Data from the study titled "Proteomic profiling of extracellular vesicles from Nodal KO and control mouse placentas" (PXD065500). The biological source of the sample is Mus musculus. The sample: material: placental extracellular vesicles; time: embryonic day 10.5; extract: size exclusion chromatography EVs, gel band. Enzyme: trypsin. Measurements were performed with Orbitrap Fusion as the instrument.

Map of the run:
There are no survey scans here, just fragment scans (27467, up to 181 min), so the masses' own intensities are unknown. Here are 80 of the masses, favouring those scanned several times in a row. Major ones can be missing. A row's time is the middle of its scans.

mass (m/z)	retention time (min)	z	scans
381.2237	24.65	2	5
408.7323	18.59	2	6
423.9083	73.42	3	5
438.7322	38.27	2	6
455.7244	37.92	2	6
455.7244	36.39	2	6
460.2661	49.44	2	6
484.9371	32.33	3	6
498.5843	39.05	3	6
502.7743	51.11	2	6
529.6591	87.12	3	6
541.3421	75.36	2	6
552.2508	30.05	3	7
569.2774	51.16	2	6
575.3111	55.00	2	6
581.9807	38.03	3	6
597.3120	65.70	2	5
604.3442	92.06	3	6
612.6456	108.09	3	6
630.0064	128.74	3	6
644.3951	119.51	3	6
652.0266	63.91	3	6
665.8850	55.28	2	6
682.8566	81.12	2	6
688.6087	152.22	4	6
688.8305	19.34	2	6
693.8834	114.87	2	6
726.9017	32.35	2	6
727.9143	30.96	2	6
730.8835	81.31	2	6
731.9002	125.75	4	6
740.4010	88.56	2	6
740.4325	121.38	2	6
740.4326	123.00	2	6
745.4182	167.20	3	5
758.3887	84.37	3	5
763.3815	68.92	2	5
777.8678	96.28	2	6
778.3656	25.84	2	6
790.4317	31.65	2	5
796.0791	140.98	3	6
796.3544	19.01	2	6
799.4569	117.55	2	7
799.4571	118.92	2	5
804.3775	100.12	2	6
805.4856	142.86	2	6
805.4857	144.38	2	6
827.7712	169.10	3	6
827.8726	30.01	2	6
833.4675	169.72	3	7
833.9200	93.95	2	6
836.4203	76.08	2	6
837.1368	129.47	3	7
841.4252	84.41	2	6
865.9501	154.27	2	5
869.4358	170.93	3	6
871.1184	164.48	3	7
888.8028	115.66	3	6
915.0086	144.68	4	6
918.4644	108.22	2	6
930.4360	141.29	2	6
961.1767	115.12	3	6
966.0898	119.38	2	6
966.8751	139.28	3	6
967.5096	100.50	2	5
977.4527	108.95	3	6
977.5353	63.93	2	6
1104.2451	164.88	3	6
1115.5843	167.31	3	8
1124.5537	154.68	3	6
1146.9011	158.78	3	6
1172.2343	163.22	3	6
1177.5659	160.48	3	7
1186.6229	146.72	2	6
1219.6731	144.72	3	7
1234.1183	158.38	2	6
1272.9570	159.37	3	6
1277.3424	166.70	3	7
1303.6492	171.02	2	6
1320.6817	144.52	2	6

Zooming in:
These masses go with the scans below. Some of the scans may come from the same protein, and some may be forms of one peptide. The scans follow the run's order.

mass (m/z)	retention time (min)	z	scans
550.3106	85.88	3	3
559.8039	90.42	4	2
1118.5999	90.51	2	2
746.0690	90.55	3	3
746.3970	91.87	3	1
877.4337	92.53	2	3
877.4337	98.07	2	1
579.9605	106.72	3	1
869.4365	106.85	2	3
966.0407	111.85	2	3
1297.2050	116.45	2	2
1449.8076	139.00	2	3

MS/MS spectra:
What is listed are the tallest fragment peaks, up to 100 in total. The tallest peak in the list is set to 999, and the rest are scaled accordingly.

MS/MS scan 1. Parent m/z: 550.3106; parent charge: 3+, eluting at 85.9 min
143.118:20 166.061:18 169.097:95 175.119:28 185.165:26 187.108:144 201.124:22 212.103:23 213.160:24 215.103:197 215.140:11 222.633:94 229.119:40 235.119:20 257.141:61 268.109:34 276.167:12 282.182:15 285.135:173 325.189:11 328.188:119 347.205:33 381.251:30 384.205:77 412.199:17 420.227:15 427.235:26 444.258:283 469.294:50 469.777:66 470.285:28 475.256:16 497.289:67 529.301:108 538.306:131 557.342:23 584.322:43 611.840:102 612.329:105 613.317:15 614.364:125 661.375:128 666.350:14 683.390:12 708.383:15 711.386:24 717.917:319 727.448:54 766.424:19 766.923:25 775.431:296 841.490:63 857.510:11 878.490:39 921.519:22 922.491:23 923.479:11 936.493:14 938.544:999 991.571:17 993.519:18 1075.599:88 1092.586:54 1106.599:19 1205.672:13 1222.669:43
Possible sequences: {"VDLVFHPNIGLPATR": "99%"}
Source protein: Alpha-2-macroglobulin-P (A2m, Q6GQT1)
Peak identities: y9 938.544 | y13^2 717.917 | y14^2 775.431 | y4 444.258 | b2 215.103 | int FH 285.135 | a2 187.108 | y10^2 538.306 | y12^2 661.375 | y6 614.364 | b3 328.188 | y10-H2O^2 529.301 | y11^2 611.840 | int PA 169.097 | y4^2 222.633 | y10 1075.599 | int VFH 384.205 | int LVFH 497.289 | y9^2 469.777 | y8 841.490 | int FH-CO 257.141 | b10 1092.586 | y7 727.448 | y11 1222.669 | int DL 229.119 | y3 347.205 | int IGLP 381.251 | y9^2 13C 470.285 | y1 175.119 | int LV-CO 185.165 | y4-NH3 427.235 | y14-NH3^2 766.923 | int LV 213.160 | b6 711.386 | y5 557.342 | int PN 212.103 | y9-NH3 921.519 | int DL-CO 201.124 | int HP 235.119 | y14-H2O^2 766.424 | int DLVF 475.256 | int LPA 282.182 | b11 1205.672 | y2 276.167 | a6 683.390 | int PNI 325.189

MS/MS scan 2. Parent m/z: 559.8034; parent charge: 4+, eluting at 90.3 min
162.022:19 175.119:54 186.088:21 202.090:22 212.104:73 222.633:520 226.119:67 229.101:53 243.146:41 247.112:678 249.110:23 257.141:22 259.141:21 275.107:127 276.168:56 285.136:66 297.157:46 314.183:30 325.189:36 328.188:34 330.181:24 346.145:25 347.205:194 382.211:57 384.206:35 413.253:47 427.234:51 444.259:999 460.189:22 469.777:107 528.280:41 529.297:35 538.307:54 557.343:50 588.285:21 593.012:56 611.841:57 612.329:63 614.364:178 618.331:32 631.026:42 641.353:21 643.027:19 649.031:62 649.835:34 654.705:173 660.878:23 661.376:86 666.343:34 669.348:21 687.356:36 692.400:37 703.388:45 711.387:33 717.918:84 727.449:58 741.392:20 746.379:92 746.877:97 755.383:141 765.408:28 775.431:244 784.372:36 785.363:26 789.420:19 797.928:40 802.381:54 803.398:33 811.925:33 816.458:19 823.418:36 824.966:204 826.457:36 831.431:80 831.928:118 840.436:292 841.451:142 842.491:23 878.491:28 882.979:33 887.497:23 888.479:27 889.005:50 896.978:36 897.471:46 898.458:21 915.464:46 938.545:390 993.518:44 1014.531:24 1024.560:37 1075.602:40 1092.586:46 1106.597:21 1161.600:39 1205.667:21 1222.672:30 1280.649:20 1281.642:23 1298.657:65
Relative to scan 1, this peptide measures about 587.27 Da heavier. Shared peaks include scan 1's y9^2, y10, y10^2, y11, y11^2, y12^2, y13^2 and y14^2. Moved by the same mass: scan 1's b2 to 802.381 (b7 here), b3 to 915.464 (b8 here), b6 to 1298.657 (b11 here).
Possible sequences: {"C[+58.0055]LANKVDLVFHPNIGLPATR": "90%"}
Source protein: Alpha-2-macroglobulin-P (A2m, Q6GQT1)
Peak identities: y4 444.259 | a2 247.112 | y4^2 222.633 | y9 938.545 | b15^2 840.436 | y14^2 775.431 | y15^2 824.966 | y3 347.205 | y6 614.364 | y18^3 654.705 | b13^2 755.383 | b2 275.107 | b15-NH3^2 831.928 | y9^2 469.777 | b13-NH3^2 746.877 | b13-H2O^2 746.379 | y12^2 661.376 | y13^2 717.918 | b15-H2O^2 831.431 | int PN 212.104 | int FH 285.136 | b11 1298.657 | y7 727.449 | y11^2 611.841 | int PNIG 382.211 | y2 276.168 | y16^3 593.012 | b7 802.381 | y10^2 538.307 | y1 175.119 | y4-NH3 427.234 | y5 557.343 | int ANKV 413.253 | b16^2 13C 897.471 | b8 915.464 | y17^3 631.026 | int NK 243.146 | y10 1075.602 | b10 1161.600 | y19^3 692.400 | b16^2 896.978 | int PNI 325.189 | b7-H2O 784.372 | b6 687.356 | y10-H2O^2 529.297 | int VFH 384.206 | int VDL 328.188 | b11^2 649.835 | b14^2 811.925 | int ANK 314.183 | y11 1222.672 | b7-H2O 13C 785.363 | b3 346.145 | b9 1014.531 | y3-NH3 330.181 | b11-NH3 1281.642 | b4 460.189 | int FH-CO 257.141 | b6-H2O 669.348 | int AN 186.088 | b5 588.285 | y2-NH3 259.141 | b11-H2O 1280.649 | y15-NH3^2 816.458

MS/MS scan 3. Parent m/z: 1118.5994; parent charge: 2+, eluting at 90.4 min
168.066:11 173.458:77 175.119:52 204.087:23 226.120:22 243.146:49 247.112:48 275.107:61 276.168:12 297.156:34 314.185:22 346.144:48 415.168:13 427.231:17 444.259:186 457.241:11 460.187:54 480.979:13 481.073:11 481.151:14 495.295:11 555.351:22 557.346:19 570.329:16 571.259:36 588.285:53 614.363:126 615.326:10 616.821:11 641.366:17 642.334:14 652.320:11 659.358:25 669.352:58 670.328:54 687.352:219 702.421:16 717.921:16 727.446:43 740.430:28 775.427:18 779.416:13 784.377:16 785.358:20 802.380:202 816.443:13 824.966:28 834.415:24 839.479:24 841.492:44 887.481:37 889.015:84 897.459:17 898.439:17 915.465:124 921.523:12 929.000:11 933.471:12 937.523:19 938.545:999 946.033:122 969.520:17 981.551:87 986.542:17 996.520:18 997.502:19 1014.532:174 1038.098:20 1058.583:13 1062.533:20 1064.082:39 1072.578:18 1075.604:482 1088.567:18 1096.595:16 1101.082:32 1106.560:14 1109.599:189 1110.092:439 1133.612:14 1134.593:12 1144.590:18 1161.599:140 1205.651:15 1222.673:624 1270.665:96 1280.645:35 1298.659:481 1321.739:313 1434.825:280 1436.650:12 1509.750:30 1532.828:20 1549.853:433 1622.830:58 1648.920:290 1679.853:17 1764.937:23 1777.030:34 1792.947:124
The same neutral mass as scan 2, at another charge and at about the same time. The peaks in common include scan 2's y6, y7, y9, y10, y11, y13^2, y14^2 and y15^2.
Possible sequences: {"C[+58.0055]LANKVDLVFHPNIGLPATR": "90%"}
Source protein: Alpha-2-macroglobulin-P (A2m, Q6GQT1)
Peak identities: y9 938.545 | y11 1222.673 | y10 1075.604 | b11 1298.659 | prec-NH3^2 1110.092 | y14 1549.853 | y12 1321.739 | y15 1648.920 | y13 1434.825 | b6 687.352 | b7 802.380 | prec-H2O^2 1109.599 | y4 444.259 | b9 1014.532 | b10 1161.599 | y6 614.363 | b16 1792.947 | b8 915.465 | y17^2 946.033 | a11 1270.665 | y18^2 981.551 | y16^2 889.015 | b2 275.107 | b14 1622.830 | b4 460.187 | b6-NH3 670.328 | b5 588.285 | y1 175.119 | int NK 243.146 | a2 247.112 | b3 346.144 | y8 841.492 | y7 727.446 | b5-NH3 571.259 | b11-H2O 1280.645 | y16 1777.030 | b13 1509.750 | y15^2 824.966 | a6 659.358 | a16 1764.937 | int ANK 314.185 | b7-NH3 785.358 | y14-NH3 1532.828 | y19^2 1038.098 | y17-NH3^2 937.523 | y5 557.346 | b9-NH3 997.502 | b9-H2O 996.520 | y14^2 775.427 | b8-NH3 898.439 | b15 1679.853 | a9 986.542 | y4-NH3 427.231 | b8-H2O 897.459 | y13^2 717.921 | y11-NH3 1205.651 | a10 1133.612 | y15-NH3^2 816.443 | y10-NH3 1058.583 | y2 276.168 | y9-NH3 921.523 | int NKVD 457.241 | int PNIGL 495.295

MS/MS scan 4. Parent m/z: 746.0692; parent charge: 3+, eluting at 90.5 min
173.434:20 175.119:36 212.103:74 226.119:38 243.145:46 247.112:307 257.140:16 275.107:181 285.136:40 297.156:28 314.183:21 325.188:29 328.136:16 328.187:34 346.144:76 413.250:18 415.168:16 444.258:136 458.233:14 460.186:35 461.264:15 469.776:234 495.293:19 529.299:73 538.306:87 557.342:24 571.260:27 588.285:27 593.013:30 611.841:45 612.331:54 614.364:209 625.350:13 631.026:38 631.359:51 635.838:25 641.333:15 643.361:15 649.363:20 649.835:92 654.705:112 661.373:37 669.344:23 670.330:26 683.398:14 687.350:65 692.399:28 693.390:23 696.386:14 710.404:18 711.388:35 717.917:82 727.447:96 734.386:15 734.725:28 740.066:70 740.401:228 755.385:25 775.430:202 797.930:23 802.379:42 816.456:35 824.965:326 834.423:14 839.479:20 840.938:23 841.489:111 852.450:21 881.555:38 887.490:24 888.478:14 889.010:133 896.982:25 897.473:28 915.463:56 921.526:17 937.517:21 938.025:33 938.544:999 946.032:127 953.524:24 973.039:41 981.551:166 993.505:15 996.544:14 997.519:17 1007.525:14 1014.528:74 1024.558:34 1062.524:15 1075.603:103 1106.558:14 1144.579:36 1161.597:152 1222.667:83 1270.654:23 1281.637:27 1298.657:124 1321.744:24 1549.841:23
The same neutral mass as scan 2, at another charge and at about the same time. Recurring here: scan 2's y11^2, y12^2, y13^2, y14^2, y15^2, y17^3, y18^3 and y19^3.
Possible sequences: {"C[+58.0055]LANKVDLVFHPNIGLPATR": "90%"}
Source protein: Alpha-2-macroglobulin-P (A2m, Q6GQT1)
Peak identities: y9 938.544 | y15^2 824.965 | a2 247.112 | y9^2 469.776 | prec-NH3^3 740.401 | y6 614.364 | y14^2 775.430 | b2 275.107 | y18^2 981.551 | b10 1161.597 | y4 444.258 | y16^2 889.010 | y17^2 946.032 | b11 1298.657 | y18^3 654.705 | y8 841.489 | y10 1075.603 | y7 727.447 | b11^2 649.835 | y10^2 538.306 | y11 1222.667 | y13^2 717.917 | b3 346.144 | b9 1014.528 | int PN 212.103 | y10-H2O^2 529.299 | prec-H2O^3 740.066 | b6 687.350 | b8 915.463 | y17^3 13C 631.359 | int NK 243.145 | y11^2 611.841 | b7 802.379 | y18-NH3^2 973.039 | int FH 285.136 | y17^3 631.026 | y12^2 661.373 | b10-NH3 1144.579 | y1 175.119 | y15-NH3^2 816.456 | b4 460.186 | int VDL 328.187 | y17-NH3^2 13C 938.025 | int PNI 325.188 | b16^2 13C 897.473 | y19^3 692.399 | b5-NH3 571.260 | b5 588.285 | b11-NH3 1281.637 | b6-NH3 670.330 | b13^2 755.385 | b16^2 896.982 | y12 1321.744 | y5 557.342 | a11 1270.654 | y14 1549.841 | b6-H2O 669.344 | int ANK 314.183 | y17-NH3^2 937.517 | int PNIGL 495.293 | int ANKV 413.250 | y9-NH3 921.526 | b3-H2O 328.136 | int FH-CO 257.140 | y9-NH3^2 461.264 | b8^2 458.233

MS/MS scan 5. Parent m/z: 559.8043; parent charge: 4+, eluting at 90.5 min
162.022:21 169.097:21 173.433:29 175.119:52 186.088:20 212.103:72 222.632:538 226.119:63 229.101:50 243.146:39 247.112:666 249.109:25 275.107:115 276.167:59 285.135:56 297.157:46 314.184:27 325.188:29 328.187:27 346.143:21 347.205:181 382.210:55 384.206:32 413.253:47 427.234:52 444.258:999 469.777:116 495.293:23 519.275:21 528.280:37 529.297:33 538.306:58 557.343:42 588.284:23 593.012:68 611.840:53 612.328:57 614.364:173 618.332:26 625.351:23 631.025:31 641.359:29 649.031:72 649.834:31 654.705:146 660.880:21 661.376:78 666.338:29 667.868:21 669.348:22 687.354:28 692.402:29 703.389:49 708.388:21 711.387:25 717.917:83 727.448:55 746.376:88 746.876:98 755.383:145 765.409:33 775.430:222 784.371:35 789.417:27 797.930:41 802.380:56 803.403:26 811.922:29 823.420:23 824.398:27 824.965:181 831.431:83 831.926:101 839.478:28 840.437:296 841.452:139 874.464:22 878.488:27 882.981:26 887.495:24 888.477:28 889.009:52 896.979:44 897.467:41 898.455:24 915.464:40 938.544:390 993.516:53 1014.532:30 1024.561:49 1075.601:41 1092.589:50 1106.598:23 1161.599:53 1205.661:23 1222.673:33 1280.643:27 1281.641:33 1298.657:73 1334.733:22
Same neutral mass as scan 4, in a different charge state and at about the same time. Recurring here: scan 4's y12^2, y13^2, y14^2, y15^2, y16^2, y17^3, y18^3 and y19^3.
Possible sequences: {"C[+58.0055]LANKVDLVFHPNIGLPATR": "90%"}
Source protein: Alpha-2-macroglobulin-P (A2m, Q6GQT1)
Peak identities: y4 444.258 | a2 247.112 | y4^2 222.632 | y9 938.544 | b15^2 840.437 | y14^2 775.430 | y3 347.205 | y15^2 824.965 | y6 614.364 | y18^3 654.705 | b13^2 755.383 | y9^2 469.777 | b2 275.107 | b15-NH3^2 831.926 | b13-NH3^2 746.876 | b13-H2O^2 746.376 | b15-H2O^2 831.431 | y13^2 717.917 | y12^2 661.376 | b11 1298.657 | int PN 212.103 | y16^3 593.012 | y2 276.167 | y10^2 538.306 | int FH 285.135 | b7 802.380 | y7 727.448 | int PNIG 382.210 | b10 1161.599 | y11^2 611.840 | y16^2 889.009 | y1 175.119 | y4-NH3 427.234 | int ANKV 413.253 | b16^2 896.979 | y5 557.343 | b16^2 13C 897.467 | y10 1075.601 | b8 915.464 | int NK 243.146 | b7-H2O 784.371 | b11-NH3 1281.641 | y10-H2O^2 529.297 | y11 1222.673 | int VFH 384.206 | b11^2 649.834 | y17^3 631.025 | b9 1014.532 | b14^2 811.922 | int PNI 325.188 | y19^3 692.402 | b6 687.354 | b11-H2O 1280.643 | int VDL 328.187 | int ANK 314.184 | b5 588.284 | int PNIGL 495.293 | int PA 169.097 | b3 346.143 | int AN 186.088

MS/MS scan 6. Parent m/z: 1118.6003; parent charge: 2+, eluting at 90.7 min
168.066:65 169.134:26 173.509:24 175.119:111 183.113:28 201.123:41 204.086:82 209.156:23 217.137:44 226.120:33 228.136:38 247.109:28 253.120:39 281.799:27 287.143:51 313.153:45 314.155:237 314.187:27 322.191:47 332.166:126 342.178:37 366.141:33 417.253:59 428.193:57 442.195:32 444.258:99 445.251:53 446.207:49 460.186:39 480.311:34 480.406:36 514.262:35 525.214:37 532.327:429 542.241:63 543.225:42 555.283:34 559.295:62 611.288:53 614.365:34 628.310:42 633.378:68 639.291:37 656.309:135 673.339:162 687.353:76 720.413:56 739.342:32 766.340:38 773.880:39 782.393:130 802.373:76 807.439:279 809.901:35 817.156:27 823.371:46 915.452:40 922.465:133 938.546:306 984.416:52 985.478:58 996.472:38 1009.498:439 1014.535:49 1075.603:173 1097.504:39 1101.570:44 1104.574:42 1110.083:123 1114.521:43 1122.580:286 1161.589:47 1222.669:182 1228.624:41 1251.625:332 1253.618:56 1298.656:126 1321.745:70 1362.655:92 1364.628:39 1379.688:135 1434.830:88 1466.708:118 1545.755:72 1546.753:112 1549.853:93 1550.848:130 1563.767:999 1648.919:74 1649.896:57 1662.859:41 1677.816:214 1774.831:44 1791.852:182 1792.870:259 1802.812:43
The same neutral mass as scan 4, at another charge and at about the same time. Shared peaks include scan 4's y1, y4, y6, y9, y10, y11, y12 and y14.
Possible sequences: {"C[+58.0055]LANKVDLVFHPNIGLPATR": "90%"}
Source protein: Alpha-2-macroglobulin-P (A2m, Q6GQT1)
Peak identities: y9 938.546 | y11 1222.669 | y10 1075.603 | y14 13C 1550.848 | b11 1298.656 | prec-NH3^2 1110.083 | y1 175.119 | y4 444.258 | y14 1549.853 | y13 1434.830 | b7 802.373 | b6 687.353 | y15 1648.919 | y12 1321.745 | y15 13C 1649.896 | b9 1014.535 | b10 1161.589 | b15-NH3 1662.859 | b8 915.452 | b4 460.186 | y6 614.365 | a2 247.109 | int ANK 314.187
Likely also present: ISMINNPSQEISDSSTPIFR, 2+, precursor 1118.55. Ions: b2 201.123 | y2 322.191 | b3 332.166 | b4 445.251 | y4 532.327 | b5 559.295 | y5 633.378 | b6 673.339 | y6 720.413 | y7 807.439 | y8 922.465 | b9 985.478 | y9 1009.498 | b10 1114.521 | y10 1122.580 | y11 1251.625 | y12 1379.688 | y13 1466.708 | y14 1563.767 | y15 1677.816 | y16 1791.852

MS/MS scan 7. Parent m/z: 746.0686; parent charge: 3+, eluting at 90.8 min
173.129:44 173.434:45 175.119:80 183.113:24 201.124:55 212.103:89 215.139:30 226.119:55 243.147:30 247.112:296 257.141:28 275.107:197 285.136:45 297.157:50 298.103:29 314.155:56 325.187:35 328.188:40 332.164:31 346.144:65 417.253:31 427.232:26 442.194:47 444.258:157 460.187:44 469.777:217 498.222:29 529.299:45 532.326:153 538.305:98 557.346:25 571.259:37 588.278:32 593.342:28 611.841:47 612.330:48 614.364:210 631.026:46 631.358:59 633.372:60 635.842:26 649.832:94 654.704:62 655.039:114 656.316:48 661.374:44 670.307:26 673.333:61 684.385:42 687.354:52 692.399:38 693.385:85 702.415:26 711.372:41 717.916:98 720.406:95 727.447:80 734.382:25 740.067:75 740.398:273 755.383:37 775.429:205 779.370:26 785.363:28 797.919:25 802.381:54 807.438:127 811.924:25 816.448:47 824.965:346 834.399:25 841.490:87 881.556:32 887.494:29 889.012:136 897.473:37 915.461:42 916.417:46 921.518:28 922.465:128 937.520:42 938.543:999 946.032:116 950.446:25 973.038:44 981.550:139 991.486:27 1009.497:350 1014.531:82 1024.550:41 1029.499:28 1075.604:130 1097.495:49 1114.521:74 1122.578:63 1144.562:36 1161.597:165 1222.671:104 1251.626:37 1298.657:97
The same neutral mass as scan 3, in a different charge state and at about the same time. Shared peaks include that scan's y10, y11, y13^2, y14^2, y15^2, y16^2, y17^2 and y18^2.
Possible sequences: {"C[+58.0055]LANKVDLVFHPNIGLPATR": "90%"}
Source protein: Alpha-2-macroglobulin-P (A2m, Q6GQT1)
Peak identities: y9 938.543 | y15^2 824.965 | a2 247.112 | prec-NH3^3 740.398 | y9^2 469.777 | y6 614.364 | y14^2 775.429 | b2 275.107 | b10 1161.597 | y4 444.258 | y18^2 981.550 | y16^2 889.012 | y10 1075.604 | y17^2 946.032 | y18^3 13C 655.039 | y11 1222.671 | y10^2 538.305 | y13^2 717.916 | b11 1298.657 | b11^2 649.832 | int PN 212.103 | y8 841.490 | b9 1014.531 | y1 175.119 | y7 727.447 | prec-H2O^3 740.067 | b3 346.144 | y18^3 654.704 | y17^3 13C 631.358 | b7 802.381 | b6 687.354 | y11^2 611.841 | y15-NH3^2 816.448 | y17^3 631.026 | int FH 285.136 | y10-H2O^2 529.299 | y12^2 661.374 | y18-NH3^2 973.038 | b4 460.187 | b8 915.461 | y17-NH3^2 937.520 | int VDL 328.188 | y19^3 692.399 | b5-NH3 571.259 | b13^2 755.383 | int PNI 325.187 | b5 588.278 | int NK 243.147 | y9-NH3 921.518 | int FH-CO 257.141 | y4-NH3 427.232 | y5 557.346 | b14^2 811.924

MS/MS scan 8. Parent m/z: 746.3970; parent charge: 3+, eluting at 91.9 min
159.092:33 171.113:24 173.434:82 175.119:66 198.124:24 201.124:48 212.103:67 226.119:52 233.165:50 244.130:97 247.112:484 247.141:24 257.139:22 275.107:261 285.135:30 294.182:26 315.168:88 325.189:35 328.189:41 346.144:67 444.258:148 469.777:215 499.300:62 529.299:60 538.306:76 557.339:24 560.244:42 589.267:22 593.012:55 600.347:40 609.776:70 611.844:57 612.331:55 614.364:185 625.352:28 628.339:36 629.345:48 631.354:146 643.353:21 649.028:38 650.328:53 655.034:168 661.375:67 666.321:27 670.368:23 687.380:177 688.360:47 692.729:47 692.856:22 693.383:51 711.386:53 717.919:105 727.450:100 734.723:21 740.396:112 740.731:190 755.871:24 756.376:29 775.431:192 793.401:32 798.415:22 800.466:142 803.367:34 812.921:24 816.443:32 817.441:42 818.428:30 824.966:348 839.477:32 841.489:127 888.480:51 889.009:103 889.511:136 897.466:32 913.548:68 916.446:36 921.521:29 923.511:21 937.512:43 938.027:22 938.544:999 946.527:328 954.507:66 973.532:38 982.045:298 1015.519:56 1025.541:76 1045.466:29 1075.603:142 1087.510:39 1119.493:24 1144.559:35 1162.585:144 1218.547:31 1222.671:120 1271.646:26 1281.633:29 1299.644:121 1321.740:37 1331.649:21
Against scan 5, the neutral mass is about 0.98 Da heavier. The peaks in common include that scan's y10^2, y11, y11^2, y12^2, y13^2, y14^2, y15^2 and y16^2. Moved by the same mass: scan 5's b5 to 589.267, b7 to 803.367, b8 to 916.446, b9 to 1015.519, b10 to 1162.585.
Possible sequences: {"C[+58.0055]LAN[+0.9840]KVDLVFHPNIGLPATR": "85%"}
Source protein: Alpha-2-macroglobulin-P (A2m, Q6GQT1)
Peak identities: y9 938.544 | a2 247.112 | y15^2 824.966 | y17^2 946.527 | y18^2 982.045 | b2 275.107 | y9^2 469.777 | y14^2 775.431 | prec-NH3^3 740.731 | y6 614.364 | y18^3 655.034 | y4 444.258 | y17^3 631.354 | b10 1162.585 | y10 1075.603 | y16^2 13C 889.511 | y8 841.489 | b11 1299.644 | y11 1222.671 | prec-H2O^3 740.396 | y13^2 717.919 | y16^2 889.009 | y7 727.450 | int N[+0.9840]K 244.130 | int AN[+0.9840]K 315.168 | y10^2 538.306 | b3 346.144 | y12^2 661.375 | int PN 212.103 | y1 175.119 | y10-H2O^2 529.299 | y11^2 611.844 | b9 1015.519 | b11^2 650.328 | y19^3 692.729 | int VDL 328.189 | y18-NH3^2 973.532 | y12 1321.740 | b8 916.446 | int PNI 325.189 | b7 803.367 | b16^2 897.466 | y15-NH3^2 816.443 | int FH 285.135 | b11-H2O 1281.633 | b13^2 13C 756.376 | y9-NH3 921.521 | a11 1271.646 | b13^2 755.871 | y5 557.339 | int IG 171.113 | int VF 247.141 | int FH-CO 257.139 | b5 589.267

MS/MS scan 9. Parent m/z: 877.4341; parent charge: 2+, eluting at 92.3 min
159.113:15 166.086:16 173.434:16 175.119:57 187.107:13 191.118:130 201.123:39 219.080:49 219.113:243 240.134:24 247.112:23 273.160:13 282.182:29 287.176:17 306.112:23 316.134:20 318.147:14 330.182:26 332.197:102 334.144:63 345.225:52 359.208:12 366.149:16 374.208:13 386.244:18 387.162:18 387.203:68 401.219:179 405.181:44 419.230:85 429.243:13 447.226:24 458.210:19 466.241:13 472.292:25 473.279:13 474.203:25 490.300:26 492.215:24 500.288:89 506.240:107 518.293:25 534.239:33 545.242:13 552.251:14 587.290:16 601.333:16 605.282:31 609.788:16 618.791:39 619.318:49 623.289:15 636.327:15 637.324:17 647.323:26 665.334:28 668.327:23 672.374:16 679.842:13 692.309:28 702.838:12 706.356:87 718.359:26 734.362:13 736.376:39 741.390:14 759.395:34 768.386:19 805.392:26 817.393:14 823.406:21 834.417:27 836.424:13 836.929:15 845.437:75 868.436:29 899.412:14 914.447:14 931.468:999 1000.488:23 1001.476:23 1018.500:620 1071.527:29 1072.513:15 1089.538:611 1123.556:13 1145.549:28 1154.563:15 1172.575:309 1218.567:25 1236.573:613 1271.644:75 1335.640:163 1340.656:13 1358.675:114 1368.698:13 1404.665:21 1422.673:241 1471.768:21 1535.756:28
Possible sequences: {"AFLSVM[+15.9949]ASPQSLC[+58.0055]GLR": "90%"}
Source protein: Alpha-2-macroglobulin-P (A2m, Q6GQT1)
Peak identities: y8 931.468 | y9 1018.500 | y11 1236.573 | y10 1089.538 | y11-CH4SO 1172.575 | b2 219.113 | y13 1422.673 | b4-H2O 401.219 | y12 1335.640 | a2 191.118 | y13-CH4SO 1358.675 | y4 506.240 | b3 332.197 | b5-H2O 500.288 | y6 706.356 | b4 419.230 | prec-CH4SO^2 845.437 | y12-CH4SO 1271.644 | int SVM[+15.9949] 334.144 | y1 175.119 | y3 345.225 | int M[+15.9949]A 219.080 | int SVM[+15.9949]A 405.181 | y11^2 618.791 | int LS 201.123 | b7 736.376 | b8-CH4SO 759.395 | prec-H2O^2 868.436 | y10-H2O 1071.527 | y14 1535.756 | b6 665.334 | y7 834.417 | b6-H2O 647.323 | a5 490.300 | b8-H2O 805.392 | b7-H2O 718.359 | y11-H2O 1218.567 | b5 518.293 | int LSVM[+15.9949] 447.226 | y9-H2O 1000.488 | y12^2 668.327 | int M[+15.9949]AS 306.112 | y9-NH3 1001.476 | int VM[+15.9949] 247.112 | y13-H2O 1404.665 | y14-CH4SO 1471.768 | b8 823.406 | int SVM[+15.9949]-H2O 316.134 | y14^2 768.386 | y11-H2O^2 609.788 | b6-CH4SO 601.333 | b7-CH4SO 672.374 | y10-NH3 1072.513 | int SV-CO 159.113 | y12-CH4SO^2 636.327 | int VM[+15.9949]A 318.147 | y8-NH3 914.447 | y7-NH3 817.393 | y8^2 466.241 | int SV 187.107 | y13-H2O^2 702.838

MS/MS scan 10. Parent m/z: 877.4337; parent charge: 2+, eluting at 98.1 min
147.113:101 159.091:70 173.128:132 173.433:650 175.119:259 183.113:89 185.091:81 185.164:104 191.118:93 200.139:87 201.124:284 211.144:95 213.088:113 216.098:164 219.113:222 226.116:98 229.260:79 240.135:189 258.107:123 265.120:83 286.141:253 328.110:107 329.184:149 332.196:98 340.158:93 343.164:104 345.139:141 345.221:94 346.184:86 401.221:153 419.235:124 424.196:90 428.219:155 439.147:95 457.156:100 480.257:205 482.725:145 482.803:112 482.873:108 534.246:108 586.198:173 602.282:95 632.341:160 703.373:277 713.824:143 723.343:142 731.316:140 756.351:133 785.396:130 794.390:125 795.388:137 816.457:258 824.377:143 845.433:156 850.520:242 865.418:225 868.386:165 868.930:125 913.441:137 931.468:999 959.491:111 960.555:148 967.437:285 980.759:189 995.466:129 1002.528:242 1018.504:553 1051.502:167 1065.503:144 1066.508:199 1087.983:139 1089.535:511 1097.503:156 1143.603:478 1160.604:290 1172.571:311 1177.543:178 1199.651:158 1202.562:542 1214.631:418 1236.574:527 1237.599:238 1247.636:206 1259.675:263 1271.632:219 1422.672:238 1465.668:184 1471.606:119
The same precursor as scan 9, but 6 min later. Recurring here: scan 9's b3, y1, y3, y8, y9, y10, y11 and y13.
Possible sequences: {"AFLSVM[+15.9949]ASPQSLC[+58.0055]GLR": "90%"}
Source protein: Alpha-2-macroglobulin-P (A2m, Q6GQT1)
Peak identities: y8 931.468 | y9 1018.504 | y11 1236.574 | y10 1089.535 | y11-CH4SO 1172.571 | y1 175.119 | y13 1422.672 | b2 219.113 | y12-CH4SO 1271.632 | prec-CH4SO^2 845.433 | b4-H2O 401.221 | int QSL 329.184 | prec-NH3^2 868.930 | b3 332.196 | y3 345.221 | a2 191.118

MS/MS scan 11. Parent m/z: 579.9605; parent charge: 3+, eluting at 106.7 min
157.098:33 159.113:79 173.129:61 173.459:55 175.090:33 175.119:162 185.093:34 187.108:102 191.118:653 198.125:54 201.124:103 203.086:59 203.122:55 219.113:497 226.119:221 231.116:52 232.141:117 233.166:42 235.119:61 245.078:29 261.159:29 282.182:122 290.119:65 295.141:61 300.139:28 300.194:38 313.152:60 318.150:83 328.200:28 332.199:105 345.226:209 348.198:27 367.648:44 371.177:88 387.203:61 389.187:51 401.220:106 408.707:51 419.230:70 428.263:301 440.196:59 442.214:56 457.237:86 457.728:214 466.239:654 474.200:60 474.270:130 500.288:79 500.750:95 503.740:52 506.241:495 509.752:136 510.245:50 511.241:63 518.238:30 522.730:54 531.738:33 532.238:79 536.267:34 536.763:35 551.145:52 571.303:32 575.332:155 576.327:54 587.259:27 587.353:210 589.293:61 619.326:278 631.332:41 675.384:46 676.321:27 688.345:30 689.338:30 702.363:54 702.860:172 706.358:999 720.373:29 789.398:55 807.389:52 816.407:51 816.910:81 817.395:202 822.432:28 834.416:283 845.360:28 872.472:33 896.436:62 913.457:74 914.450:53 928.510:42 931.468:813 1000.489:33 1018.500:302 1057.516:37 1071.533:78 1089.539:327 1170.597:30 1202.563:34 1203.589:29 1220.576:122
Against scan 10, this peptide measures about 15.99 Da lighter. Shared peaks include scan 10's b2, b3, y1, y3, y8, y9 and y10. Moved by the same mass: scan 10's y11 to 1220.576.
Possible sequences: {"AFLSVMASPQSLC[+58.0055]GLR": "90%"}
Source protein: Alpha-2-macroglobulin-P (A2m, Q6GQT1)
Peak identities: y6 706.358 | y8 931.468 | y8^2 466.239 | a2 191.118 | b2 219.113 | y4 506.241 | y10 1089.539 | y9 1018.500 | y7 834.416 | y5 619.326 | int PQ 226.119 | y8-NH3^2 457.728 | y3 345.226 | y7-NH3 817.395 | y1 175.119 | y9^2 509.752 | y11 1220.576 | int LSV-H2O 282.182 | b4-H2O 401.220 | b3 332.199 | int LS 201.124 | int SV 187.108 | y9-H2O^2 500.750 | y8-H2O^2 457.237 | int SVM 318.150 | int SV-CO 159.113 | b5-H2O 500.288 | y10-H2O 1071.533 | y8-H2O 913.457 | b4 419.230 | int MAS 290.119 | int SPQ-H2O 295.141 | int LS-CO 173.129 | int SPQ 313.152 | int MA 203.086 | int VM-CO 203.122 | b8-H2O 789.398 | int PQ-CO 198.125 | b7-H2O 702.363 | y8-NH3 914.450 | int VM 231.116 | int SVMA 389.187 | y7-H2O 816.407 | y7-H2O^2 408.707 | y9^2 13C 510.245 | int FL-CO 233.166 | b6-H2O 631.332 | int LSV 300.194 | y10-NH3^2 536.763 | y10-H2O^2 536.267 | int SP 185.093 | y11-H2O 1202.563 | int MA-CO 175.090 | y9-H2O 1000.489 | int SP-CO 157.098 | y6-H2O 688.345 | int FL 261.159 | b7 720.373 | y3-NH3 328.200 | int SVM-H2O 300.139 | int PQSLC[+58.0055] 587.259 | int FLS 348.198

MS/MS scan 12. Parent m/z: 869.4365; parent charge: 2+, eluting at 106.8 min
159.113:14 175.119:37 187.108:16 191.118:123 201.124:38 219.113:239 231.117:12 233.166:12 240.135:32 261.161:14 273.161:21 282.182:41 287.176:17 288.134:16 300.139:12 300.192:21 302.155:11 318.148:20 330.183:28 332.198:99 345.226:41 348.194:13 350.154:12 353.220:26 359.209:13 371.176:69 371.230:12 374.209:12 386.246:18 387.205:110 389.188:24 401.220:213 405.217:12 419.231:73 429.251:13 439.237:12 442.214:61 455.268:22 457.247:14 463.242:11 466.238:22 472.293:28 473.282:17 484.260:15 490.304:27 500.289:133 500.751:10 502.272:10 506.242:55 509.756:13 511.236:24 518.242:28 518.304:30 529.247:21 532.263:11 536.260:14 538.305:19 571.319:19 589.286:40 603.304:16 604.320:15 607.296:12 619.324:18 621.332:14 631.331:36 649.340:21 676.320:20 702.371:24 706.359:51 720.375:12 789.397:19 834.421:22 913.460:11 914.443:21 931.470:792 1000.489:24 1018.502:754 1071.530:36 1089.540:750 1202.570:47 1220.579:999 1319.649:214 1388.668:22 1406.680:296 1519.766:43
The same neutral mass as scan 11, at another charge and at about the same time. The peaks in common include that scan's y6, y7, y8, y8^2, y9, y9^2, y10 and y11.
Possible sequences: {"AFLSVMASPQSLC[+58.0055]GLR": "90%"}
Source protein: Alpha-2-macroglobulin-P (A2m, Q6GQT1)
Peak identities: y11 1220.579 | y8 931.470 | y9 1018.502 | y10 1089.540 | y13 1406.680 | b2 219.113 | y12 1319.649 | b4-H2O 401.220 | b5-H2O 500.289 | a2 191.118 | b3 332.198 | b4 419.231 | y4 506.242 | y6 706.359 | y11-H2O 1202.570 | y14 1519.766 | int LSV-H2O 282.182 | y3 345.226 | int LS 201.124 | y1 175.119 | b6-H2O 631.331 | y10-H2O 1071.530 | b5 518.304 | int FLS-H2O 330.183 | a5 490.304 | int SVMA 389.188 | y9-H2O 1000.489 | b7-H2O 702.371 | y13-H2O 1388.668 | y8^2 466.238 | y7 834.421 | y8-NH3 914.443 | int LSV 300.192 | b6 649.340 | int SVM 318.148 | b8-H2O 789.397 | y5 619.324 | int SV 187.108 | int FL 261.161 | int SV-CO 159.113 | y9^2 509.756 | int FLS 348.194 | int FL-CO 233.166 | b7 720.375 | int SVM-H2O 300.139 | int VM 231.117 | int VMA 302.155 | y8-H2O 913.460 | y9-H2O^2 500.751

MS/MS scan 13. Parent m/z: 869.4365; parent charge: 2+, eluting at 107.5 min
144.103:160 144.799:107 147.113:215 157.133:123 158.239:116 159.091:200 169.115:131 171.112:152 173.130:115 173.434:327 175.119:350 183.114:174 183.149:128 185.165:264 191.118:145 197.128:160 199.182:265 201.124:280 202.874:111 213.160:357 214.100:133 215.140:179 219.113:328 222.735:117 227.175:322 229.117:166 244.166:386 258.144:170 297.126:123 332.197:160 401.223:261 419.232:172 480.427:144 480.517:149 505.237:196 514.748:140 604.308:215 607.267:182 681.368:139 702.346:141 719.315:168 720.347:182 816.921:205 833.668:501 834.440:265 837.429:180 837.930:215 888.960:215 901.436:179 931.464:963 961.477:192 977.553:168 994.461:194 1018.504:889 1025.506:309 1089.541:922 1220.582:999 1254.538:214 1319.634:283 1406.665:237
The same precursor as scan 12. Recurring here: that scan's y1, y7, y8, y9, y10, y11, y12 and y13.
Possible sequences: {"AFLSVMASPQSLC[+58.0055]GLR": "90%"}
Source protein: Alpha-2-macroglobulin-P (A2m, Q6GQT1)
Peak identities: y11 1220.582 | y8 931.464 | y10 1089.541 | y9 1018.504 | y1 175.119 | b2 219.113 | y12 1319.634 | int LS 201.124 | y7 834.440 | b4-H2O 401.223 | y13 1406.665 | int LS-H2O 183.114 | b4 419.232 | b3 332.197 | int GL 171.112 | a2 191.118 | b7-H2O 702.346 | int LS-CO 173.130

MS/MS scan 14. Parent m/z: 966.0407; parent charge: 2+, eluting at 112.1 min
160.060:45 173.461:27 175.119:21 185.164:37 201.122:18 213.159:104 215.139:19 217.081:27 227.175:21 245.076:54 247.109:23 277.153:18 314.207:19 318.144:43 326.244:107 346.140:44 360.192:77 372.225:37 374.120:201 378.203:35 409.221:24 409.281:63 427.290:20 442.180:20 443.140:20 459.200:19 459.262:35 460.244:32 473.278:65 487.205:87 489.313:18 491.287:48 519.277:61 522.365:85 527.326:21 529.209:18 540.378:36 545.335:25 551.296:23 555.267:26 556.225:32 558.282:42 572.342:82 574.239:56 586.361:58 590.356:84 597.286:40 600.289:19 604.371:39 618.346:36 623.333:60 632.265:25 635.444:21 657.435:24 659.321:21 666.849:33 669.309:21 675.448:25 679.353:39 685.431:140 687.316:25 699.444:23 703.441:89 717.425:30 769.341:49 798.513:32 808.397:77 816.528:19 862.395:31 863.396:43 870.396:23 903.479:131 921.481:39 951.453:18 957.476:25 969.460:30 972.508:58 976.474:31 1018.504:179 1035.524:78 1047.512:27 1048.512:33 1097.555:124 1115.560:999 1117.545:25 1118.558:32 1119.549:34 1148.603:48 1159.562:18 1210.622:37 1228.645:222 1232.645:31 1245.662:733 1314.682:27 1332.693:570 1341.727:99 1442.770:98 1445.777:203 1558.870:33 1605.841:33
Possible sequences: {"LVLYTILPN(deam)GEVVGDTVK": "99%"}
Source protein: Alpha-2-macroglobulin-P (A2m, Q6GQT1)
Peak identities: y11 1115.560 | y12 1228.645 | y10 1018.504 | b6-H2O 685.431 | y9 903.479 | y11-H2O 1097.555 | b3 326.244 | b2 213.159 | y13 1341.727 | y14 1442.770 | b6 703.441 | b5 590.356 | b5-H2O 572.342 | int LYT-H2O 360.192 | y5 519.277 | int LYTI 491.287 | y11^2 558.282 | int PN(deam)GEVV 597.286 | a2 185.164 | y12-H2O 1210.622 | y6 618.346 | int LYT 378.203 | y15 1605.841 | b7-H2O 798.513 | a6 675.448 | b7 816.528 | b4 489.313

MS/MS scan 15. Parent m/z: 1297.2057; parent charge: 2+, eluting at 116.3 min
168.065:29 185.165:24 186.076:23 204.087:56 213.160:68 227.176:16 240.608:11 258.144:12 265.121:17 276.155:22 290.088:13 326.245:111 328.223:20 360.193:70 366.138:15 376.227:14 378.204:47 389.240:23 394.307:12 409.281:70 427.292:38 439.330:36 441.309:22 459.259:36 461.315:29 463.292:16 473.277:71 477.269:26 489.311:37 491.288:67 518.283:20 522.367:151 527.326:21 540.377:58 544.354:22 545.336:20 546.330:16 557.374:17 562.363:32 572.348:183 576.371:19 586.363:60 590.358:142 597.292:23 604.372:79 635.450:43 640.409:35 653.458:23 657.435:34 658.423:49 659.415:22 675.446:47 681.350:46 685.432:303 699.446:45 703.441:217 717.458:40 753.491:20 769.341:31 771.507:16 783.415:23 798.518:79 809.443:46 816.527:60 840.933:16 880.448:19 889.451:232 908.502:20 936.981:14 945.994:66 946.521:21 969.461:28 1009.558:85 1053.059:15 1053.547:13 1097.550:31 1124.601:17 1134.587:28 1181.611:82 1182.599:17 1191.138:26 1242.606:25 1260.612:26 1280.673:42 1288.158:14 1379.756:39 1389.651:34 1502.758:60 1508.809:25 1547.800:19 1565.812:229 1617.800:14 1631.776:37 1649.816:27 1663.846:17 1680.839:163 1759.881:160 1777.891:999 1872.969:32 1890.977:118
Against scan 14, this peptide measures about 662.33 Da heavier. Recurring here: scan 14's b2, b3, b4, b5, b6 and b7. Shifted by that mass: that scan's y5 to 1181.611 (y10 here), y6 to 1280.673 (y11 here), y9 to 1565.812 (y14 here), y10 to 1680.839 (y15 here), y11 to 1777.891 (y16 here).
Possible sequences: {"LVLYTILPN(deam)GEVVGDTVKYEIEK": "99%"}
Source protein: Alpha-2-macroglobulin-P (A2m, Q6GQT1)
Peak identities: y16 1777.891 | b6-H2O 685.432 | y16^2 889.451 | y14 1565.812 | b6 703.441 | b5-H2O 572.348 | y15 1680.839 | y16-H2O 1759.881 | b5 590.358 | y17 1890.977 | b3 326.245 | y8 1009.558 | y10 1181.611 | b7-H2O 798.518 | int LYT-H2O 360.193 | b2 213.160 | int LYTI 491.288 | y17^2 945.994 | b7 816.527 | int LYT 378.204 | a6 675.446 | y5 681.350 | y6 809.443 | y11 1280.673 | y12 1379.756 | b4 489.311 | a5 562.363 | y17-H2O 1872.969 | a4 461.315 | y20^2 1134.587 | y21^2 1191.138 | int VLYT 477.269 | a2 185.165 | y3 389.240 | y14^2 783.415 | int PN(deam)GEVV 597.292 | y2 276.155 | y4 518.283 | int TIL 328.223 | y7 908.502 | y14-H2O 1547.800 | y16-H2O^2 880.448 | y9 1124.601 | int YT 265.121 | y10 13C 1182.599 | y15^2 840.933 | int IL 227.176 | y19^2 1053.059 | y17-H2O^2 936.981 | int VLY 376.227 | y19^2 13C 1053.547 | y2-H2O 258.144

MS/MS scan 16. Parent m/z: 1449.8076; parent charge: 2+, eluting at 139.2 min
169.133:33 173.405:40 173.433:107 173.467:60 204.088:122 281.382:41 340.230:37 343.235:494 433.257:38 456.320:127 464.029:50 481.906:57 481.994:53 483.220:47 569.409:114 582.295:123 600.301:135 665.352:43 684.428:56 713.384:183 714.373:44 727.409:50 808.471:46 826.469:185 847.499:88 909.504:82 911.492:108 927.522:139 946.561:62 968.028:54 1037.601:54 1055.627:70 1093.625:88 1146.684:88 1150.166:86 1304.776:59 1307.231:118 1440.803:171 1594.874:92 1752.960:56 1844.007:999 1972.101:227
Possible sequences: {"AVDQSVLLTKPEAELSASLVYDLLPVK": "99%"}
Source protein: Alpha-2-macroglobulin-P (A2m, Q6GQT1)
Peak identities: y17 1844.007 | y3 343.235 | y18 1972.101 | b8 826.469 | b7 713.384 | prec-H2O^2 1440.803 | b9 927.522 | b6 600.301 | y4 456.320 | b6-H2O 582.295 | y24^2 1307.231 | y5 569.409 | b18-H2O^2 911.492 | b15 1594.874 | y10 1146.684 | y7 847.499 | y20^2 1093.625 | y21^2 1150.166 | b9-H2O 909.504 | b10 1055.627 | y8 946.561 | y12 1304.776 | y6 684.428 | b17 1752.960 | b19-H2O^2 968.028 | b10-H2O 1037.601 | b5-H2O 483.220 | b8-H2O 808.471

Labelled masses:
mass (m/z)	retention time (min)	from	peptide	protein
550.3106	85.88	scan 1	VDLVFHPNIGLPATR	A2m
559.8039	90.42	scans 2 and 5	C[+58.0055]LANKVDLVFHPNIGLPATR	A2m
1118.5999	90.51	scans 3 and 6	C[+58.0055]LANKVDLVFHPNIGLPATR	A2m
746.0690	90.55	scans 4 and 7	C[+58.0055]LANKVDLVFHPNIGLPATR	A2m
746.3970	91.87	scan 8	C[+58.0055]LAN[+0.9840]KVDLVFHPNIGLPATR	A2m
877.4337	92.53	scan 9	AFLSVM[+15.9949]ASPQSLC[+58.0055]GLR	A2m
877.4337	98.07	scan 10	AFLSVM[+15.9949]ASPQSLC[+58.0055]GLR	A2m
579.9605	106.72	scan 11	AFLSVMASPQSLC[+58.0055]GLR	A2m
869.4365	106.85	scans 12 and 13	AFLSVMASPQSLC[+58.0055]GLR	A2m
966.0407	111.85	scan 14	LVLYTILPN(deam)GEVVGDTVK	A2m
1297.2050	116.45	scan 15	LVLYTILPN(deam)GEVVGDTVKYEIEK	A2m
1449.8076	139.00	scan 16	AVDQSVLLTKPEAELSASLVYDLLPVK	A2m

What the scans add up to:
- Scans 1, 2, 3, 4, 5, 6, 7, 8, 9, 10, 11, 12, 13, 14, 15 and 16: 6 peptides of Alpha-2-macroglobulin-P (A2m, Q6GQT1). These scans cover residues 546-631 of its 1474 residues.